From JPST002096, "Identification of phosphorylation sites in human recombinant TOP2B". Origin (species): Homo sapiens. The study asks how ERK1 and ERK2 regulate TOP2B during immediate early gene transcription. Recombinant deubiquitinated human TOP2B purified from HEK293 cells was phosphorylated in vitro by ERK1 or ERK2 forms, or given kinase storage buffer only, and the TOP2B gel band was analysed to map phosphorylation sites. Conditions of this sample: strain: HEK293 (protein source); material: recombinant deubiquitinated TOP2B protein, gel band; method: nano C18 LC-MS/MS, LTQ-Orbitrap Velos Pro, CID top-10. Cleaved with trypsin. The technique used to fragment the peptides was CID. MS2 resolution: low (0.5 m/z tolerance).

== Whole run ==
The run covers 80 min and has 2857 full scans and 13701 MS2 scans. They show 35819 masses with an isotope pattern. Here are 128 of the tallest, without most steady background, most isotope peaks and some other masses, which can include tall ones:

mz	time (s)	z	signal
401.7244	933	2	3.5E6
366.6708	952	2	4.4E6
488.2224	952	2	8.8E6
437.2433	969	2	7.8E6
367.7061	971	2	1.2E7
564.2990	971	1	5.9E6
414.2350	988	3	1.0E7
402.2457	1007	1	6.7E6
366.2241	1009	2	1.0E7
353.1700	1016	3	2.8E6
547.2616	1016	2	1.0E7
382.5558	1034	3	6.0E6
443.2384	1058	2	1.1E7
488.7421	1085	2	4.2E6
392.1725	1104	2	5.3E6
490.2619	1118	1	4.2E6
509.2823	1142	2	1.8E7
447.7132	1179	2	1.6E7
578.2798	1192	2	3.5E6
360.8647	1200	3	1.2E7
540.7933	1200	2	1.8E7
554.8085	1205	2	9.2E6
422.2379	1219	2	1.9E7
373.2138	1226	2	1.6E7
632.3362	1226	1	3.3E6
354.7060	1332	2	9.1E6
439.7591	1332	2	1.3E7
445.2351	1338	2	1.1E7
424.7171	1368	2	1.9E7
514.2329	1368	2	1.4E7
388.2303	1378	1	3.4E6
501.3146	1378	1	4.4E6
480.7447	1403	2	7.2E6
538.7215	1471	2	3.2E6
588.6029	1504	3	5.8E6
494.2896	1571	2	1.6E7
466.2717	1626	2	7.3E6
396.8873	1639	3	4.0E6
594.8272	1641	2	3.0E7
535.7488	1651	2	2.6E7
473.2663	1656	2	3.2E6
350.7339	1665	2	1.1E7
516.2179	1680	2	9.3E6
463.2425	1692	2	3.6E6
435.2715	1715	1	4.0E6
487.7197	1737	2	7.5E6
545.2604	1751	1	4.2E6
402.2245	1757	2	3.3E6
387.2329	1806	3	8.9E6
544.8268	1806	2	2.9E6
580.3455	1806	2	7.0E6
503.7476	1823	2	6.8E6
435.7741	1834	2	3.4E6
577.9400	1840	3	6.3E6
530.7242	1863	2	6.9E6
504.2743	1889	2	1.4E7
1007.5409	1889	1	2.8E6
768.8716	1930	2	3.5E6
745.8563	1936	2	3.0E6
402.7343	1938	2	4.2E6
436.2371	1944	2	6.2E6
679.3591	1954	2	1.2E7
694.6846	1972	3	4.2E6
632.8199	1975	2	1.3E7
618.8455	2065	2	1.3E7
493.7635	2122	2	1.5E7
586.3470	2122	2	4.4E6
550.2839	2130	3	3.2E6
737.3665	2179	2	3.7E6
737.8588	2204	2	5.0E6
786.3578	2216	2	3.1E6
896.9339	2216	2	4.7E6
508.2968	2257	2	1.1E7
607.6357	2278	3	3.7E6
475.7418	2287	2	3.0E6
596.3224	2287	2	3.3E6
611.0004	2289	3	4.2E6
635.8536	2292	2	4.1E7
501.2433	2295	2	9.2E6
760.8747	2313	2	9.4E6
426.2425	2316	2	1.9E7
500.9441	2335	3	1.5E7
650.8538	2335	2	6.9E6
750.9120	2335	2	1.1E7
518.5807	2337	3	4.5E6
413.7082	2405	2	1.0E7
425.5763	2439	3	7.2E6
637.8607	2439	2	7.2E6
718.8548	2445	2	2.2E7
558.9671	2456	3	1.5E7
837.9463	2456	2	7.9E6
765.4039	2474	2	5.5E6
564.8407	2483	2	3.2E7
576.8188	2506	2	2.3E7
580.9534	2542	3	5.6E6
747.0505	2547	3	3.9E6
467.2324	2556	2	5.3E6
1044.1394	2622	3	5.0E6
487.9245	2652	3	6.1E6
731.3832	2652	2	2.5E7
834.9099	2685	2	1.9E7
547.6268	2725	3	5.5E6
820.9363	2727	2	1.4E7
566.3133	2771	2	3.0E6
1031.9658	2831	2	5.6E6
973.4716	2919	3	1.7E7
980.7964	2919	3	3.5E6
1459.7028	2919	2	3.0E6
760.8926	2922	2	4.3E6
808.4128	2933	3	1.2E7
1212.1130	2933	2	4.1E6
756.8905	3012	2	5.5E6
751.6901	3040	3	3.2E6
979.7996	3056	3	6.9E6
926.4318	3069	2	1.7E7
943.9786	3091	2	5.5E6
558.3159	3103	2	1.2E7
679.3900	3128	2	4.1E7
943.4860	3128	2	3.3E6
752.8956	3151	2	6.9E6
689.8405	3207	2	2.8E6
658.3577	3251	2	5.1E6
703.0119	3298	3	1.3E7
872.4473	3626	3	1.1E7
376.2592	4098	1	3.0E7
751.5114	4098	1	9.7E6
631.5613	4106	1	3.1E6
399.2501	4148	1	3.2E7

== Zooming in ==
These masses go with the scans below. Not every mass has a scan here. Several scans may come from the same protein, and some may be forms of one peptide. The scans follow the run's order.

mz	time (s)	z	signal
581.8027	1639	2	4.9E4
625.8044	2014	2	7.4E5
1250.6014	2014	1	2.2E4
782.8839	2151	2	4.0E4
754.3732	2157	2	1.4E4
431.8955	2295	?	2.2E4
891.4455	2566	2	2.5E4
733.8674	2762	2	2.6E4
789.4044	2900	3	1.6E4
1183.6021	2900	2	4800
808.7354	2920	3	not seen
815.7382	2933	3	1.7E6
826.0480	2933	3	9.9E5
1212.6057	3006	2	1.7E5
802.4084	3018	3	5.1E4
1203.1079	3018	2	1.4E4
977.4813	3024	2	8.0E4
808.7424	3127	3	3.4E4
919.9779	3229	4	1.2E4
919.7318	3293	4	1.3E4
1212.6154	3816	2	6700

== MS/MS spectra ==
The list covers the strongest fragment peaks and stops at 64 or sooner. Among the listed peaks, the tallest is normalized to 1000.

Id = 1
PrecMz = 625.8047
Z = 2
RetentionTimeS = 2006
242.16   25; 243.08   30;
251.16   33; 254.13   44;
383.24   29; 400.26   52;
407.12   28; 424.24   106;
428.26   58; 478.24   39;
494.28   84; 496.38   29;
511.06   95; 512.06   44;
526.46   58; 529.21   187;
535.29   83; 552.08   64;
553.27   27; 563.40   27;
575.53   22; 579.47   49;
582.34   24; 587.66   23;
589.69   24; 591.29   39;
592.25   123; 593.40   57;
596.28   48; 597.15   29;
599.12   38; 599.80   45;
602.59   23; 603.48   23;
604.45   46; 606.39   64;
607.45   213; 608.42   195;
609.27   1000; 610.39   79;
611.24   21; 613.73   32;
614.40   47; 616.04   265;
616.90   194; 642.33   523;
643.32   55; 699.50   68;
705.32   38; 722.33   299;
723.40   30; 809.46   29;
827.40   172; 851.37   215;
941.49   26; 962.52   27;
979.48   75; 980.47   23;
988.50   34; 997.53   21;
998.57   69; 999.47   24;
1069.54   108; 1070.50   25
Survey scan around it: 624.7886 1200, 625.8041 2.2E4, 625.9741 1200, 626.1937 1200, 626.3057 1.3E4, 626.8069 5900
Peptide: GTIQELGQNQY, probability 0.99
Source protein: DNA topoisomerase 2-beta (TOP2B, Q02880)
Fragment matches: y3 424.24, y5 609.27, y6 722.33, y7 851.37, y8 979.48, b4 400.26, b5 529.21, b6 642.33, b7 699.50, b8 827.40, b9 941.49, b10 1069.54, y3-NH3 407.12, y4-NH3 535.29, y5-H2O 591.29, y5-NH3 592.25, y6-NH3 705.32, b3-H2O 254.13, b4-NH3 383.24, b8-H2O 809.46, y5-NH3 isotope 593.40, y5 isotope 610.39, b6 isotope 643.32, y6 isotope 723.40, y8 isotope 980.47, b10 isotope 1070.50

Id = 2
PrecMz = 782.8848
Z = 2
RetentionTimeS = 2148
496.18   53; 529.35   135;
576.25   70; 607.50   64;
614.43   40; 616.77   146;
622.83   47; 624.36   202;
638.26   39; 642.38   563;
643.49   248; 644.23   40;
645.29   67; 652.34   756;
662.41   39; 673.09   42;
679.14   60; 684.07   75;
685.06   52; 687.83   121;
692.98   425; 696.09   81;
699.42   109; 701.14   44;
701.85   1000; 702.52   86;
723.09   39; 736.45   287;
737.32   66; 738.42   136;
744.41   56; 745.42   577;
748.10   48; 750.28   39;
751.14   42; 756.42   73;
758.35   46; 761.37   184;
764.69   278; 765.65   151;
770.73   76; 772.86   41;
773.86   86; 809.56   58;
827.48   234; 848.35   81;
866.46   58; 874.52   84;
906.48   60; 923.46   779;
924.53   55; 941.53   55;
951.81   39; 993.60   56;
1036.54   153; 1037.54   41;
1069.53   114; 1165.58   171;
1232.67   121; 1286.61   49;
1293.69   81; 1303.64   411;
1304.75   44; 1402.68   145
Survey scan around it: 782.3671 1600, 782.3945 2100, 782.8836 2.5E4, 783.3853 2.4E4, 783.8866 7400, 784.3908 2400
Relative to scan 1, the neutral mass is about 314.16 Da heavier. The peaks in common include that scan's b5, b6, b7, b8, b9 and b10. Moved by the same mass: scan 1's y3 to 738.42 (y7 here), y5 to 923.46 (y9 here), y6 to 1036.54 (y10 here), y7 to 1165.58 (y11 here), y8 to 1293.69 (y12 here).
Peptide: GTIQELGQNQYAVSG, probability 0.99
Source protein: DNA topoisomerase 2-beta (TOP2B, Q02880)
Fragment matches: y5 496.18, y7 738.42, y8 866.46, y9 923.46, y10 1036.54, y11 1165.58, y12 1293.69, b5 529.35, b6 642.38, b7 699.42, b8 827.48, b9 941.53, b10 1069.53, b11 1232.67, b12 1303.64, b13 1402.68, y8-H2O 848.35, y9-NH3 906.48, b8-H2O 809.56, b12-NH3 1286.61, a6 614.43, y6 or b6-H2O 624.36, precursor-H2O++ 773.86, b6 isotope 643.49, y10 isotope 1037.54, b12 isotope 1304.75

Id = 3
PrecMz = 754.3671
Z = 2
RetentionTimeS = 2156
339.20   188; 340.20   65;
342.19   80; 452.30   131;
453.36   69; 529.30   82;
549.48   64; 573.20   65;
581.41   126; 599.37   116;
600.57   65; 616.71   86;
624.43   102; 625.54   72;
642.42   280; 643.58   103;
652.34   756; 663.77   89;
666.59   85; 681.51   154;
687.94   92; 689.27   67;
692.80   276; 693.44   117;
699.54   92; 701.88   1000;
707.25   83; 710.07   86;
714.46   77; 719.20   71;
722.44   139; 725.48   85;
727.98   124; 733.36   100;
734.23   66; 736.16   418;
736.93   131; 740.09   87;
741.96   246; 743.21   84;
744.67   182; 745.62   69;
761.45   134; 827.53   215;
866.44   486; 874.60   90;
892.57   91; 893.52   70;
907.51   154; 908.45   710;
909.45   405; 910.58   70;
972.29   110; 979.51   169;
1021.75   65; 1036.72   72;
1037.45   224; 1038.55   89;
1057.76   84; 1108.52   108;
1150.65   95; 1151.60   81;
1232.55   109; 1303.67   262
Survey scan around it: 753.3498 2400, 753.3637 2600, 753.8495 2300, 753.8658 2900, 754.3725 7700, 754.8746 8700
Against scan 2, the neutral mass is about 57.04 Da lighter. Shared peaks include scan 2's b5, b6, b7, b8, b11 and b12. Moved by the same mass: scan 2's y9 to 866.44 (y8 here), y10 to 979.51 (y9 here), y11 to 1108.52 (y10 here).
Peptide: GTIQELGQNQYAVS, probability 0.90
Source protein: DNA topoisomerase 2-beta (TOP2B, Q02880)
Fragment matches: y8 866.44, y9 979.51, y10 1108.52, b5 529.30, b6 642.42, b7 699.54, b8 827.53, b11 1232.55, b12 1303.67, b6-H2O 624.43, y6 or b7-H2O 681.51, b6 isotope 643.58

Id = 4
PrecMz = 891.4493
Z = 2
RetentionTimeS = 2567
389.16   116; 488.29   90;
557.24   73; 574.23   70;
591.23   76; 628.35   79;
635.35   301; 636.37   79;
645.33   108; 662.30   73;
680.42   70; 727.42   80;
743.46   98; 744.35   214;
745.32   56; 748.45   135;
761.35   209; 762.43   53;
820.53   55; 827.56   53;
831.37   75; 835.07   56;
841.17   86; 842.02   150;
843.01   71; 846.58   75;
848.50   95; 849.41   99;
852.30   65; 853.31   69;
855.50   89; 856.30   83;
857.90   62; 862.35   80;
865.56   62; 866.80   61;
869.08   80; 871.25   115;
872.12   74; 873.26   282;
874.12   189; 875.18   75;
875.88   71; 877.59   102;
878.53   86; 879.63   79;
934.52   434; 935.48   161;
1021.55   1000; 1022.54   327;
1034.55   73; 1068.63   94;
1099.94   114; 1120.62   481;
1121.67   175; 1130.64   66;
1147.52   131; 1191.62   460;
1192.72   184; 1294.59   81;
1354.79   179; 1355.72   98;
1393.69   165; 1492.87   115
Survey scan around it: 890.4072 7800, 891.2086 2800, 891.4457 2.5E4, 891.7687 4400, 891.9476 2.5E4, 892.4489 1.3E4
Peptide: GQNQYAVSGEIFVVDR, probability 0.99
Source protein: DNA topoisomerase 2-beta (TOP2B, Q02880)
Fragment matches: y3 389.16, y4 488.29, y5 635.35, y6 748.45, y7 877.59, y8 934.52, y9 1021.55, y10 1120.62, y11 1191.62, y12 1354.79, b5 591.23, b6 662.30, b7 761.35, b8 848.50, b10 1034.55, b11 1147.52, b12 1294.59, b13 1393.69, b14 1492.87, b5-NH3 574.23, b6-NH3 645.33, b7-H2O 743.46, b7-NH3 744.35, b8-NH3 831.37, b11-NH3 1130.64, y5 isotope 636.37, b7-NH3 isotope 745.32, b7 isotope 762.43, y8 isotope 935.48, y9 isotope 1022.54, y10 isotope 1121.67, y11 isotope 1192.72, y12 isotope 1355.72

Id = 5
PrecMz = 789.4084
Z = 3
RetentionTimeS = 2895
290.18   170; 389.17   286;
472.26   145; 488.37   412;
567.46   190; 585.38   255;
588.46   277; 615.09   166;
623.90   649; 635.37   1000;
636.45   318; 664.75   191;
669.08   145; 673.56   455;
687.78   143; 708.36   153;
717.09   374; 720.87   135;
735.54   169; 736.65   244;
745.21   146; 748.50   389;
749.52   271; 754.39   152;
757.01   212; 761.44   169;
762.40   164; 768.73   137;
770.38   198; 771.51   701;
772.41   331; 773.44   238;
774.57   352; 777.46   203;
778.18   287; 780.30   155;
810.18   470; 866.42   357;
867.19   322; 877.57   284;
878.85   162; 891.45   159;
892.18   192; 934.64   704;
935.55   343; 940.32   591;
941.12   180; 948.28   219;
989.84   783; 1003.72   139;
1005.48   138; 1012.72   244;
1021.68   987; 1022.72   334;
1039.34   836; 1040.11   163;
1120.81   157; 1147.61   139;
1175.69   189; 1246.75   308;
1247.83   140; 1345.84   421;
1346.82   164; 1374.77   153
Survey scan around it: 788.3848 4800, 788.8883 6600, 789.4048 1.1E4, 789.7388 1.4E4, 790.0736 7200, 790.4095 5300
Compared with scan 4, the neutral mass is about 584.32 Da heavier. Recurring here: scan 4's y3, y4, y5, y6, y7, y8, y9 and y10. Moved by the same mass: scan 4's b5 to 1175.69 (b10 here), b6 to 1246.75 (b11 here), b7 to 1345.84 (b12 here).
Peptide: TIQELGQNQYAVSGEIFVVDR, probability 0.99
Source protein: DNA topoisomerase 2-beta (TOP2B, Q02880)
Fragment matches: y2 290.18, y3 389.17, y4 488.37, y5 635.37, y6 748.50, y7 877.57, y8 934.64, y9 1021.68, y10 1120.81, y16++ 891.45, y17++ 948.28, b4 472.26, b5 585.38, b7 770.38, b10 1175.69, b10++ 588.46, b11 1246.75, b11++ 623.90, b12 1345.84, b12++ 673.56, b13++ 717.09, b15++ 810.18, b17++ 940.32, b18++ 989.84, b19++ 1039.34, y12-H2O++ 669.08, b5-H2O 567.46, b11-H2O++ 615.09, b14-H2O++ 736.65, b16++ or b8-H2O 866.42, y18-H2O++ or y9-H2O 1003.72, y18++ or b9 1012.72, y5 isotope 636.45, y8 isotope 935.55, y9 isotope 1022.72, b11 isotope 1247.83, b12 isotope 1346.82

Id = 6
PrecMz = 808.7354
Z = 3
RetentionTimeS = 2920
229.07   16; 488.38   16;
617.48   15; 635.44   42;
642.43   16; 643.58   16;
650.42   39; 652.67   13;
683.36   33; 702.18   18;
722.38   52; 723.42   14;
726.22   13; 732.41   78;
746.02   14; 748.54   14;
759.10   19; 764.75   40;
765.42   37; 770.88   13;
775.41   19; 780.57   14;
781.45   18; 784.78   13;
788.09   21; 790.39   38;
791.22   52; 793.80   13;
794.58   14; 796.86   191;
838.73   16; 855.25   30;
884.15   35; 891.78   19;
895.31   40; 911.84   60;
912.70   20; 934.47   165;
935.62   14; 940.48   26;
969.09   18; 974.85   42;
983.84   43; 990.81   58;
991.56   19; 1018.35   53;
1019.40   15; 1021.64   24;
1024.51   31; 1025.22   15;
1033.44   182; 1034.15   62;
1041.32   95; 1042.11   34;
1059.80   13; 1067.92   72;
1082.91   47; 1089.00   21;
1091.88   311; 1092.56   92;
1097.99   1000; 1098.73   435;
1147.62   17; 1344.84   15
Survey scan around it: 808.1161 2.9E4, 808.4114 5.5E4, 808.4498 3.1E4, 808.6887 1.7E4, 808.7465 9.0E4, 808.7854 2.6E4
Peptide: GTIQELGQN[Deamidated]QYAVSGEIFVVDR, probability 0.25 or GTIQELGQ[Deamidated]NQYAVSGEIFVVDR, probability 0.20 or GTIQELGQNQ[Deamidated]YAVSGEIFVVDR, probability 0.20 or GTIQ[Deamidated]ELGQNQYAVSGEIFVVDR, probability 0.20
Source protein: DNA topoisomerase 2-beta (TOP2B, Q02880)
Fragment matches (top candidate): y5 635.44, y8 934.47, y9 1021.64, b17++ 895.31, y14-H2O++ 790.39, b15-H2O++ 765.42, y8 isotope 935.62

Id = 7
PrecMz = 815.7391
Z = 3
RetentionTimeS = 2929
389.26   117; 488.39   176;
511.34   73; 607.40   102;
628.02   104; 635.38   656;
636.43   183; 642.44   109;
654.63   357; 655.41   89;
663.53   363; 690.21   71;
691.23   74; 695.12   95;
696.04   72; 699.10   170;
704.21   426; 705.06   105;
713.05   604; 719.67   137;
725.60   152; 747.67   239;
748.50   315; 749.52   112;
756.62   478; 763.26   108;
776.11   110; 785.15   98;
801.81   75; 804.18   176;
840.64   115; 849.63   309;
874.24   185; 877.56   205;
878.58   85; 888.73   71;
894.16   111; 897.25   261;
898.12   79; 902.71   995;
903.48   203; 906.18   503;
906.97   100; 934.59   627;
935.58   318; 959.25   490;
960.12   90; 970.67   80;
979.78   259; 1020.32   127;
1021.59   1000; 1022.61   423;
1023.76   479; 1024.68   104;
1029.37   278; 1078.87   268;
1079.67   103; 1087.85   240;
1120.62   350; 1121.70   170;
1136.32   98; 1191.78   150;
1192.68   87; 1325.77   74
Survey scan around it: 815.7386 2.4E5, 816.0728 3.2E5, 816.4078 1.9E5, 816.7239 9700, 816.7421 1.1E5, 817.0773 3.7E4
Peptide: not identified

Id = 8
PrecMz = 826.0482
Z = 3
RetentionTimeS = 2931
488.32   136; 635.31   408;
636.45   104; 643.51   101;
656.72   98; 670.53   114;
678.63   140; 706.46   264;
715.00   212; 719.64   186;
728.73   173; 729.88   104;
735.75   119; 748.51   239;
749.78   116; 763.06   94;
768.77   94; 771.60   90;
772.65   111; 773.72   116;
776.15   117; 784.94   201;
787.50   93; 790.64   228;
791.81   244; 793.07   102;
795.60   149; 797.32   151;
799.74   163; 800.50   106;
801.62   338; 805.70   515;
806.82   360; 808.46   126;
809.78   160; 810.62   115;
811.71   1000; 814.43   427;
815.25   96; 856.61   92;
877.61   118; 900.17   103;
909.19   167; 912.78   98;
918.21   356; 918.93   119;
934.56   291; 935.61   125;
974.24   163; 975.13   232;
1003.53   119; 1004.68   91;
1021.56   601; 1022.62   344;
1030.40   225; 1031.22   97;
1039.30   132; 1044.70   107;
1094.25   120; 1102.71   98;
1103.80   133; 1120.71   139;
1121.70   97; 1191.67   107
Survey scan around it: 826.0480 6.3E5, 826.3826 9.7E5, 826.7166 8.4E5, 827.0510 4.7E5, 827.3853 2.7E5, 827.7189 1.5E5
Peptide: not identified

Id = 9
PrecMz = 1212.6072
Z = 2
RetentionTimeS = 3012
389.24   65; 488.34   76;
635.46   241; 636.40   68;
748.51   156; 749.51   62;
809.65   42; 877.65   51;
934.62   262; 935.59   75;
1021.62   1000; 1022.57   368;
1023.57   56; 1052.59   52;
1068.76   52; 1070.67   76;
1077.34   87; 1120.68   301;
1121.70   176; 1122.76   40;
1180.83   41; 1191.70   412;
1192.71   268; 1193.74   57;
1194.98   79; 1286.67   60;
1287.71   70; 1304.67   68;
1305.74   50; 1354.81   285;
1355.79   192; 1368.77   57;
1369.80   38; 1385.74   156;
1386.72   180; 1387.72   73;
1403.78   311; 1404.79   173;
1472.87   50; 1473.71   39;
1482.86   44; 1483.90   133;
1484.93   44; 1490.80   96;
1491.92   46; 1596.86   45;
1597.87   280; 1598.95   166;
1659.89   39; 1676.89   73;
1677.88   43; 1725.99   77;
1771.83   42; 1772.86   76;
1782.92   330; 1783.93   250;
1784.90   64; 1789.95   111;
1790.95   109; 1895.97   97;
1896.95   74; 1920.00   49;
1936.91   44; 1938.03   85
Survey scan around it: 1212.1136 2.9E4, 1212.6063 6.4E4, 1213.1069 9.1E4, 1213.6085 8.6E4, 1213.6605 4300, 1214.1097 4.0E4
Relative to scan 5, this peptide measures about 58.00 Da heavier. Shared peaks include scan 5's y3, y4, y5, y6, y7, y8, y9 and y10. Shifted by that mass: scan 5's b11 to 1304.67 (b12 here), b12 to 1403.78 (b13 here).
Peptide: GTIQELGQNQ[Deamidated]YAVSGEIFVVDR, probability 0.55 or GTIQELGQN[Deamidated]QYAVSGEIFVVDR, probability 0.35 or GTIQELGQ[Deamidated]NQYAVSGEIFVVDR, probability 0.10
Source protein: DNA topoisomerase 2-beta (TOP2B, Q02880)
Fragment matches (top candidate): y3 389.24, y4 488.34, y5 635.46, y6 748.51, y7 877.65, y8 934.62, y9 1021.62, y10 1120.68, y11 1191.70, y12 1354.81, y13 1483.90, y14 1597.87, y15 1725.99, y16 1782.92, y17 1895.97, y19++ 1077.34, b10 1070.67, b12 1304.67, b13 1403.78, b14 1490.80, b16 1676.89, b17 1789.95, b18 1936.91, b10-H2O 1052.59, b12-H2O 1286.67, b12-NH3 1287.71, b13-H2O 1385.74, b13-NH3 1386.72, b14-H2O 1472.87, b16-NH3 1659.89, b17-H2O 1771.83, b17-NH3 1772.86, b18-NH3 1920.00, y5 isotope 636.40, y6 isotope 749.51, y8 isotope 935.59, y9 isotope 1022.57, y10 isotope 1121.70, y11 isotope 1192.71, b12 isotope 1305.74, y12 isotope 1355.79, b13-NH3 isotope 1387.72, b13 isotope 1404.79, y13 isotope 1484.93, b14 isotope 1491.92, y14 isotope 1598.95, b16 isotope 1677.88, y16 isotope 1783.93, b17 isotope 1790.95, y17 isotope 1896.95

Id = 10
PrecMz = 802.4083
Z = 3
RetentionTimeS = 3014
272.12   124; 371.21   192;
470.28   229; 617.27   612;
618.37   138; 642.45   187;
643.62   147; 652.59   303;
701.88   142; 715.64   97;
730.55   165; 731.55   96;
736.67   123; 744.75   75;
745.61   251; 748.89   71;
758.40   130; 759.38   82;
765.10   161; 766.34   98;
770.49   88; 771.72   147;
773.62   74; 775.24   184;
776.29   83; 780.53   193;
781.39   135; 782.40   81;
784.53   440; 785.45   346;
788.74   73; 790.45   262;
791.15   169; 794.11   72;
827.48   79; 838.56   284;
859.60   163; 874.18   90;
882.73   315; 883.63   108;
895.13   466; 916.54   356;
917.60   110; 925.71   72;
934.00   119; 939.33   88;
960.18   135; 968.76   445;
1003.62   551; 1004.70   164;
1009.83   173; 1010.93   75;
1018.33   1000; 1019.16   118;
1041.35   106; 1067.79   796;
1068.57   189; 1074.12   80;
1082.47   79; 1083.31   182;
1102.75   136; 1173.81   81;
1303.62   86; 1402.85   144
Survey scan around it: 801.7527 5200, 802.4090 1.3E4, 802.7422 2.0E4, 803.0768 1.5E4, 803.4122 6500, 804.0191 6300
Peptide: no peptide assigned

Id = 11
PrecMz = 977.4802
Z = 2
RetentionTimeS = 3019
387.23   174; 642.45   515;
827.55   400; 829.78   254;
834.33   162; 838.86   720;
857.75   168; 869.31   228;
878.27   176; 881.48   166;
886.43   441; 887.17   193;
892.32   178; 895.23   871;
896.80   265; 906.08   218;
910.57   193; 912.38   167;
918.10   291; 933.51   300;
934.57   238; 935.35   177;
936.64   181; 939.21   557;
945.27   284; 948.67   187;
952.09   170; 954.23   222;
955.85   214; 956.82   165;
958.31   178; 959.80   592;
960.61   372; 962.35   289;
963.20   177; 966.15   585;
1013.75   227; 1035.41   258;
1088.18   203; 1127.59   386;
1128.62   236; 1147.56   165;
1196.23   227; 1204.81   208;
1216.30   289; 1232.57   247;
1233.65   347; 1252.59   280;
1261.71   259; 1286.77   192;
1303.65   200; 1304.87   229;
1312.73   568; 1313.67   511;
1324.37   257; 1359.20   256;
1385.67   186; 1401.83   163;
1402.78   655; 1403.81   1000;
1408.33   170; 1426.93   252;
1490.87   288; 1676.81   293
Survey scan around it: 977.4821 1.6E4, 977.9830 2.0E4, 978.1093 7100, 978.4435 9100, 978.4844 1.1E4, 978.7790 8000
Compared with scan 2, this peptide measures about 389.19 Da heavier. Shared peaks include that scan's b6, b8, b11, b12 and b13. Shifted by that mass: scan 2's y7 to 1127.59 (y10 here), y9 to 1312.73 (y12 here).
Peptide: GTIQELGQNQYAVSGEIF, probability 0.75
Source protein: DNA topoisomerase 2-beta (TOP2B, Q02880), if the peptide is right
Fragment matches: y10 1127.59, y12 1312.73, b6 642.45, b8 827.55, b11 1232.57, b12 1303.65, b13 1402.78, b12-NH3 1286.77, b13-NH3 1385.67, y10 isotope 1128.62, y12 isotope 1313.67

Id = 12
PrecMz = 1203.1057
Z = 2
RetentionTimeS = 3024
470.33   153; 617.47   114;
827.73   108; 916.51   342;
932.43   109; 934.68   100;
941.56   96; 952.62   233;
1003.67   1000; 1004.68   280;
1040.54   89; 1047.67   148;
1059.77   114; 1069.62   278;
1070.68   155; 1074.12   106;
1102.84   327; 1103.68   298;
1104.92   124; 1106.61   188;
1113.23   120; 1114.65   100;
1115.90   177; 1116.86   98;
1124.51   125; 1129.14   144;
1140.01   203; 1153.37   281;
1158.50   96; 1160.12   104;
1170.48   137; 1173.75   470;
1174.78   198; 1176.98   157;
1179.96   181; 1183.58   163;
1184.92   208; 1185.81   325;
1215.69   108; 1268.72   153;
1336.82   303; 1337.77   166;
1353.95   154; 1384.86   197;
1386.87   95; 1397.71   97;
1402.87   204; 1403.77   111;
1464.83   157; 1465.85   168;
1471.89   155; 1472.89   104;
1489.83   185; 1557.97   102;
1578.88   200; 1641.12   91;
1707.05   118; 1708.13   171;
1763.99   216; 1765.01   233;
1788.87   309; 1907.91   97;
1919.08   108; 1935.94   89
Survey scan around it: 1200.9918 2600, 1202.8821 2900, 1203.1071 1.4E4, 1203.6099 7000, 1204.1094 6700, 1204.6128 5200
Against scan 2, this peptide measures about 840.44 Da heavier. Shared peaks include that scan's b9, b10 and b13. Shifted by that mass: scan 2's y5 to 1336.82 (y12 here), y7 to 1578.88 (y14 here), y8 to 1707.05 (y15 here), y9 to 1763.99 (y16 here).
Peptide: GTIQELGQNQYAVSGEIFVVD[Dehydrated]R, probability 0.85
Source protein: DNA topoisomerase 2-beta (TOP2B, Q02880)
Fragment matches: y4 470.33, y5 617.47, y8 916.51, y9 1003.67, y10 1102.84, y11 1173.75, y12 1336.82, y13 1464.83, y14 1578.88, y15 1707.05, y16 1763.99, b9 941.56, b10 1069.62, b13 1402.87, b14 1489.83, b17 1788.87, b18 1935.94, b11-NH3 1215.69, b13-H2O 1384.86, b14-H2O 1471.89, b18-NH3 1919.08, y9 isotope 1004.68, b10 isotope 1070.68, y11 isotope 1174.78, y12 isotope 1337.77, b13 isotope 1403.77, y13 isotope 1465.85, b14-H2O isotope 1472.89, y16 isotope 1765.01

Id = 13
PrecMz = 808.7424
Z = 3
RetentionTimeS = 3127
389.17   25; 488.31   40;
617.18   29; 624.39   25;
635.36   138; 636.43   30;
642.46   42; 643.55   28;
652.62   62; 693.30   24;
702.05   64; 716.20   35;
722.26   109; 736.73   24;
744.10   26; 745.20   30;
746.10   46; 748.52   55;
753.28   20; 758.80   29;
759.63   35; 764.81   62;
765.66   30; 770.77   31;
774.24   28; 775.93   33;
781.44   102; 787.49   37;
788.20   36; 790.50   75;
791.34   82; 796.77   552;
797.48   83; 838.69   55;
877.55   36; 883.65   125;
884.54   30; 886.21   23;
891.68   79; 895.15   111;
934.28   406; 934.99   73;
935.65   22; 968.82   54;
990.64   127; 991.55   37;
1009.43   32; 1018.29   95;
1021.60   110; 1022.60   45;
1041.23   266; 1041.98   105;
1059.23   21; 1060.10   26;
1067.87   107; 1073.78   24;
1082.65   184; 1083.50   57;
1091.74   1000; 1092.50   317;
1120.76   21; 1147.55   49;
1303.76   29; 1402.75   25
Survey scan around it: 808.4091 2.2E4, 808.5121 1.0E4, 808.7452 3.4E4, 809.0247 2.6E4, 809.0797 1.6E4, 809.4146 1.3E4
Peptide: GTIQELGQNQYAVSGEIFVVDR selected as M+1, probability 0.30 or GTIQELGQN[Deamidated]QYAVSGEIFVVDR, probability 0.20 or GTIQELGQNQ[Deamidated]YAVSGEIFVVDR, probability 0.15 or GTIQELGQ[Deamidated]NQYAVSGEIFVVDR, probability 0.15
Source protein: DNA topoisomerase 2-beta (TOP2B, Q02880)
Fragment matches (top candidate): y3 389.17, y4 488.31, y5 635.36, y6 748.52, y7 877.55, y8 934.28, y9 1021.60, y10 1120.76, y16++ 891.68, b6 642.46, b12 1303.76, b13 1402.75, b13++ 702.05, b17++ 895.15, b19++ 1018.29, b6-H2O 624.39, b20++ or y19-H2O++ 1067.87, y5 isotope 636.43, y9 isotope 1022.60

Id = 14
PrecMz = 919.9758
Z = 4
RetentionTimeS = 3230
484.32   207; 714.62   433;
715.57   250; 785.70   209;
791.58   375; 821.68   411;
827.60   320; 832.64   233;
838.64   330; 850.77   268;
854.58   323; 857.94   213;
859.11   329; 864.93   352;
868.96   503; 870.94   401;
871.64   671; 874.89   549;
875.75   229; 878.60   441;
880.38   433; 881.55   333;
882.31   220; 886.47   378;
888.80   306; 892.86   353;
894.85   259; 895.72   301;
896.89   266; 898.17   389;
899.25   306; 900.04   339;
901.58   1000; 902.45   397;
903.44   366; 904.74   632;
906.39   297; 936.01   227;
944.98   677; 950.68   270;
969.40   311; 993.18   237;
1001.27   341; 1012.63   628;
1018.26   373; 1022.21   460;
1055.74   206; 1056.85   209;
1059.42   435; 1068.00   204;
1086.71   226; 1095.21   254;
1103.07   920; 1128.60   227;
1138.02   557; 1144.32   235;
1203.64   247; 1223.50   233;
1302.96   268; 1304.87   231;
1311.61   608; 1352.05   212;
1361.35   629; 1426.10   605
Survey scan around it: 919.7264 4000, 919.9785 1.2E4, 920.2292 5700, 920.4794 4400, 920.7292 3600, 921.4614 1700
Peptide: GTIQELGQNQ[Deamidated]YAVSGEIFVVDRN[Deamidated]TVEITELPVR, probability 0.10 or GTIQELGQN[Deamidated]QYAVSGEIFVVDRN[Deamidated]TVEITELPVR, probability 0.10 or GTIQELGQ[Deamidated]NQYAVSGEIFVVDRN[Deamidated]TVEITELPVR, probability 0.10 or GTIQ[Deamidated]ELGQNQYAVSGEIFVVDRN[Deamidated]TVEITELPVR, probability 0.05
Source protein: DNA topoisomerase 2-beta (TOP2B, Q02880), if the peptide is right
Fragment matches (top candidate): y4 484.32, y7 827.60, y9 1055.74, y16++ 944.98, y17++ 1001.27, y20++ 1138.02, y27+++ 1012.63, b17++ 895.72, b18++ 969.40, b20++ 1068.00, b22++ 1203.64, b24++ 1311.61, b25++ 1361.35, y20-H2O++ 1128.60, y6 or y12++ 714.62, y25++ or b26++ 1426.10

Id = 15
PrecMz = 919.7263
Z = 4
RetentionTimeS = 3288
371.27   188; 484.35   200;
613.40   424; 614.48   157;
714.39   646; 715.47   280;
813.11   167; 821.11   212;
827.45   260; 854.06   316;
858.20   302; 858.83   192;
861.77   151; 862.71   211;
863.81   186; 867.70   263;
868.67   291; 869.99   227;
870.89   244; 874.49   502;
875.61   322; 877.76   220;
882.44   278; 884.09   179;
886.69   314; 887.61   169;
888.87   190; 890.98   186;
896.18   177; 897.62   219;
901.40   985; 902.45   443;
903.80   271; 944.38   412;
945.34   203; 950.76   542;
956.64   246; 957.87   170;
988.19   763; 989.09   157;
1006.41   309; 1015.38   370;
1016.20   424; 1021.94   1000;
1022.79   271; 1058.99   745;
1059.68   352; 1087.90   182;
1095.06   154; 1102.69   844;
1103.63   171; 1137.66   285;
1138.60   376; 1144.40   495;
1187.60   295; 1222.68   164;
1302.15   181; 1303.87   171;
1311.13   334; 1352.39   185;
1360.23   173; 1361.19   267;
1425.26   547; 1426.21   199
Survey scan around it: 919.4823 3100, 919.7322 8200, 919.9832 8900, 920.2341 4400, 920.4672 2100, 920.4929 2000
Peptide: GTIQELGQNQYAVSGEIFVVDRN[Deamidated]TVEITELPVR, probability 0.75
Source protein: DNA topoisomerase 2-beta (TOP2B, Q02880), if the peptide is right
Fragment matches: y3 371.27, y4 484.35, y5 613.40, y6 714.39, y8 956.64, y16++ 944.38, y20++ 1137.66, y21++ 1187.60, y22++ 1222.68, y23+++ 869.99, y25+++ 950.76, b24++ 1311.13, b24-H2O++ 1302.15, y7 or b8 827.45, y25++ or b26++ 1425.26, y5 isotope 614.48, y6 isotope 715.47

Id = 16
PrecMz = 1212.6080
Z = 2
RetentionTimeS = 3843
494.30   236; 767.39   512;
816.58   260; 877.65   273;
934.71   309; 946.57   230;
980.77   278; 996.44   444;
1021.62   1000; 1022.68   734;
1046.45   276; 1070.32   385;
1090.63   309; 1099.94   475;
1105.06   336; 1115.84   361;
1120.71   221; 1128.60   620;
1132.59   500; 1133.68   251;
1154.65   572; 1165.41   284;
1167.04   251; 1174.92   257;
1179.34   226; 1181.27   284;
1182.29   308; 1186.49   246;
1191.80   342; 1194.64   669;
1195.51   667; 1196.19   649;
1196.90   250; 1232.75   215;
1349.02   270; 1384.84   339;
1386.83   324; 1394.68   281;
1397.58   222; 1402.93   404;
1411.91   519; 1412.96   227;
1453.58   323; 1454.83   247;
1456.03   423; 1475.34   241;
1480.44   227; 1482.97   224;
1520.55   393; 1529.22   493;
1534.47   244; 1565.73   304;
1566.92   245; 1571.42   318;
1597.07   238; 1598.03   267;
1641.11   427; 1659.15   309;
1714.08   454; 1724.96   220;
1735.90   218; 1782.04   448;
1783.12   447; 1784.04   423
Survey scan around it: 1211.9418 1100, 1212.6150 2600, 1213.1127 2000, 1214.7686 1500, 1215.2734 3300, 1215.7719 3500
Peptide: GTIQELGQNQYAVSGEIFVVDR selected as M+1, probability 0.75 or GTIQ[Deamidated]ELGQNQYAVSGEIFVVDR, probability 0.10
Source protein: DNA topoisomerase 2-beta (TOP2B, Q02880)
Fragment matches (top candidate): y7 877.65, y8 934.71, y9 1021.62, y10 1120.71, y11 1191.80, y13 1482.97, y14 1597.07, y15 1724.96, y16 1782.04, b11 1232.75, b13 1402.93, b13-H2O 1384.84, y21-H2O++ or y11-NH3 1174.92, y9 isotope 1022.68, y14 isotope 1598.03, y16 isotope 1783.12

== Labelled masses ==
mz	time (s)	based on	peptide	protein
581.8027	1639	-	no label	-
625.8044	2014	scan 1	GTIQELGQNQY	TOP2B
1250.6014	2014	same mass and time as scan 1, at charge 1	GTIQELGQNQY	TOP2B
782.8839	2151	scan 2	GTIQELGQNQYAVSG	TOP2B
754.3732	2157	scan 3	GTIQELGQNQYAVS	TOP2B
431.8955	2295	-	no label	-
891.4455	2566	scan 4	GQNQYAVSGEIFVVDR	TOP2B
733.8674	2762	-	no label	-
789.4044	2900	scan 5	TIQELGQNQYAVSGEIFVVDR	TOP2B
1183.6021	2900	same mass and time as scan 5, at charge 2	TIQELGQNQYAVSGEIFVVDR	TOP2B
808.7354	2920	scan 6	GTIQELGQN[Deamidated]QYAVSGEIFVVDR (site uncertain)	TOP2B
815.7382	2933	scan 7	no label	-
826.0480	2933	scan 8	no label	-
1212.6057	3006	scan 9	GTIQELGQNQ[Deamidated]YAVSGEIFVVDR (site uncertain)	TOP2B
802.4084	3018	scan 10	no label	-
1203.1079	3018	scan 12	GTIQELGQNQYAVSGEIFVVD[Dehydrated]R	TOP2B
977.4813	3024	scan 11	GTIQELGQNQYAVSGEIF (uncertain)	TOP2B, if the peptide is right
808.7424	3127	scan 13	GTIQELGQNQYAVSGEIFVVDR selected as M+1 (modification uncertain)	TOP2B
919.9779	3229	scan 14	GTIQELGQNQ[Deamidated]YAVSGEIFVVDRN[Deamidated]TVEITELPVR (only a guess)	TOP2B, if the peptide is right
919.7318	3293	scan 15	GTIQELGQNQYAVSGEIFVVDRN[Deamidated]TVEITELPVR (uncertain)	TOP2B, if the peptide is right
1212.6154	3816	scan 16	GTIQELGQNQYAVSGEIFVVDR selected as M+1 (uncertain)	TOP2B

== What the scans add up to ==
- Scans 1, 2, 3, 4, 5, 6, 9, 12, 13 and 16: 6 peptides of DNA topoisomerase 2-beta (TOP2B, Q02880). These scans cover residues 918-939 of its 1626 residues. Scans 11, 14 and 15 may belong here too.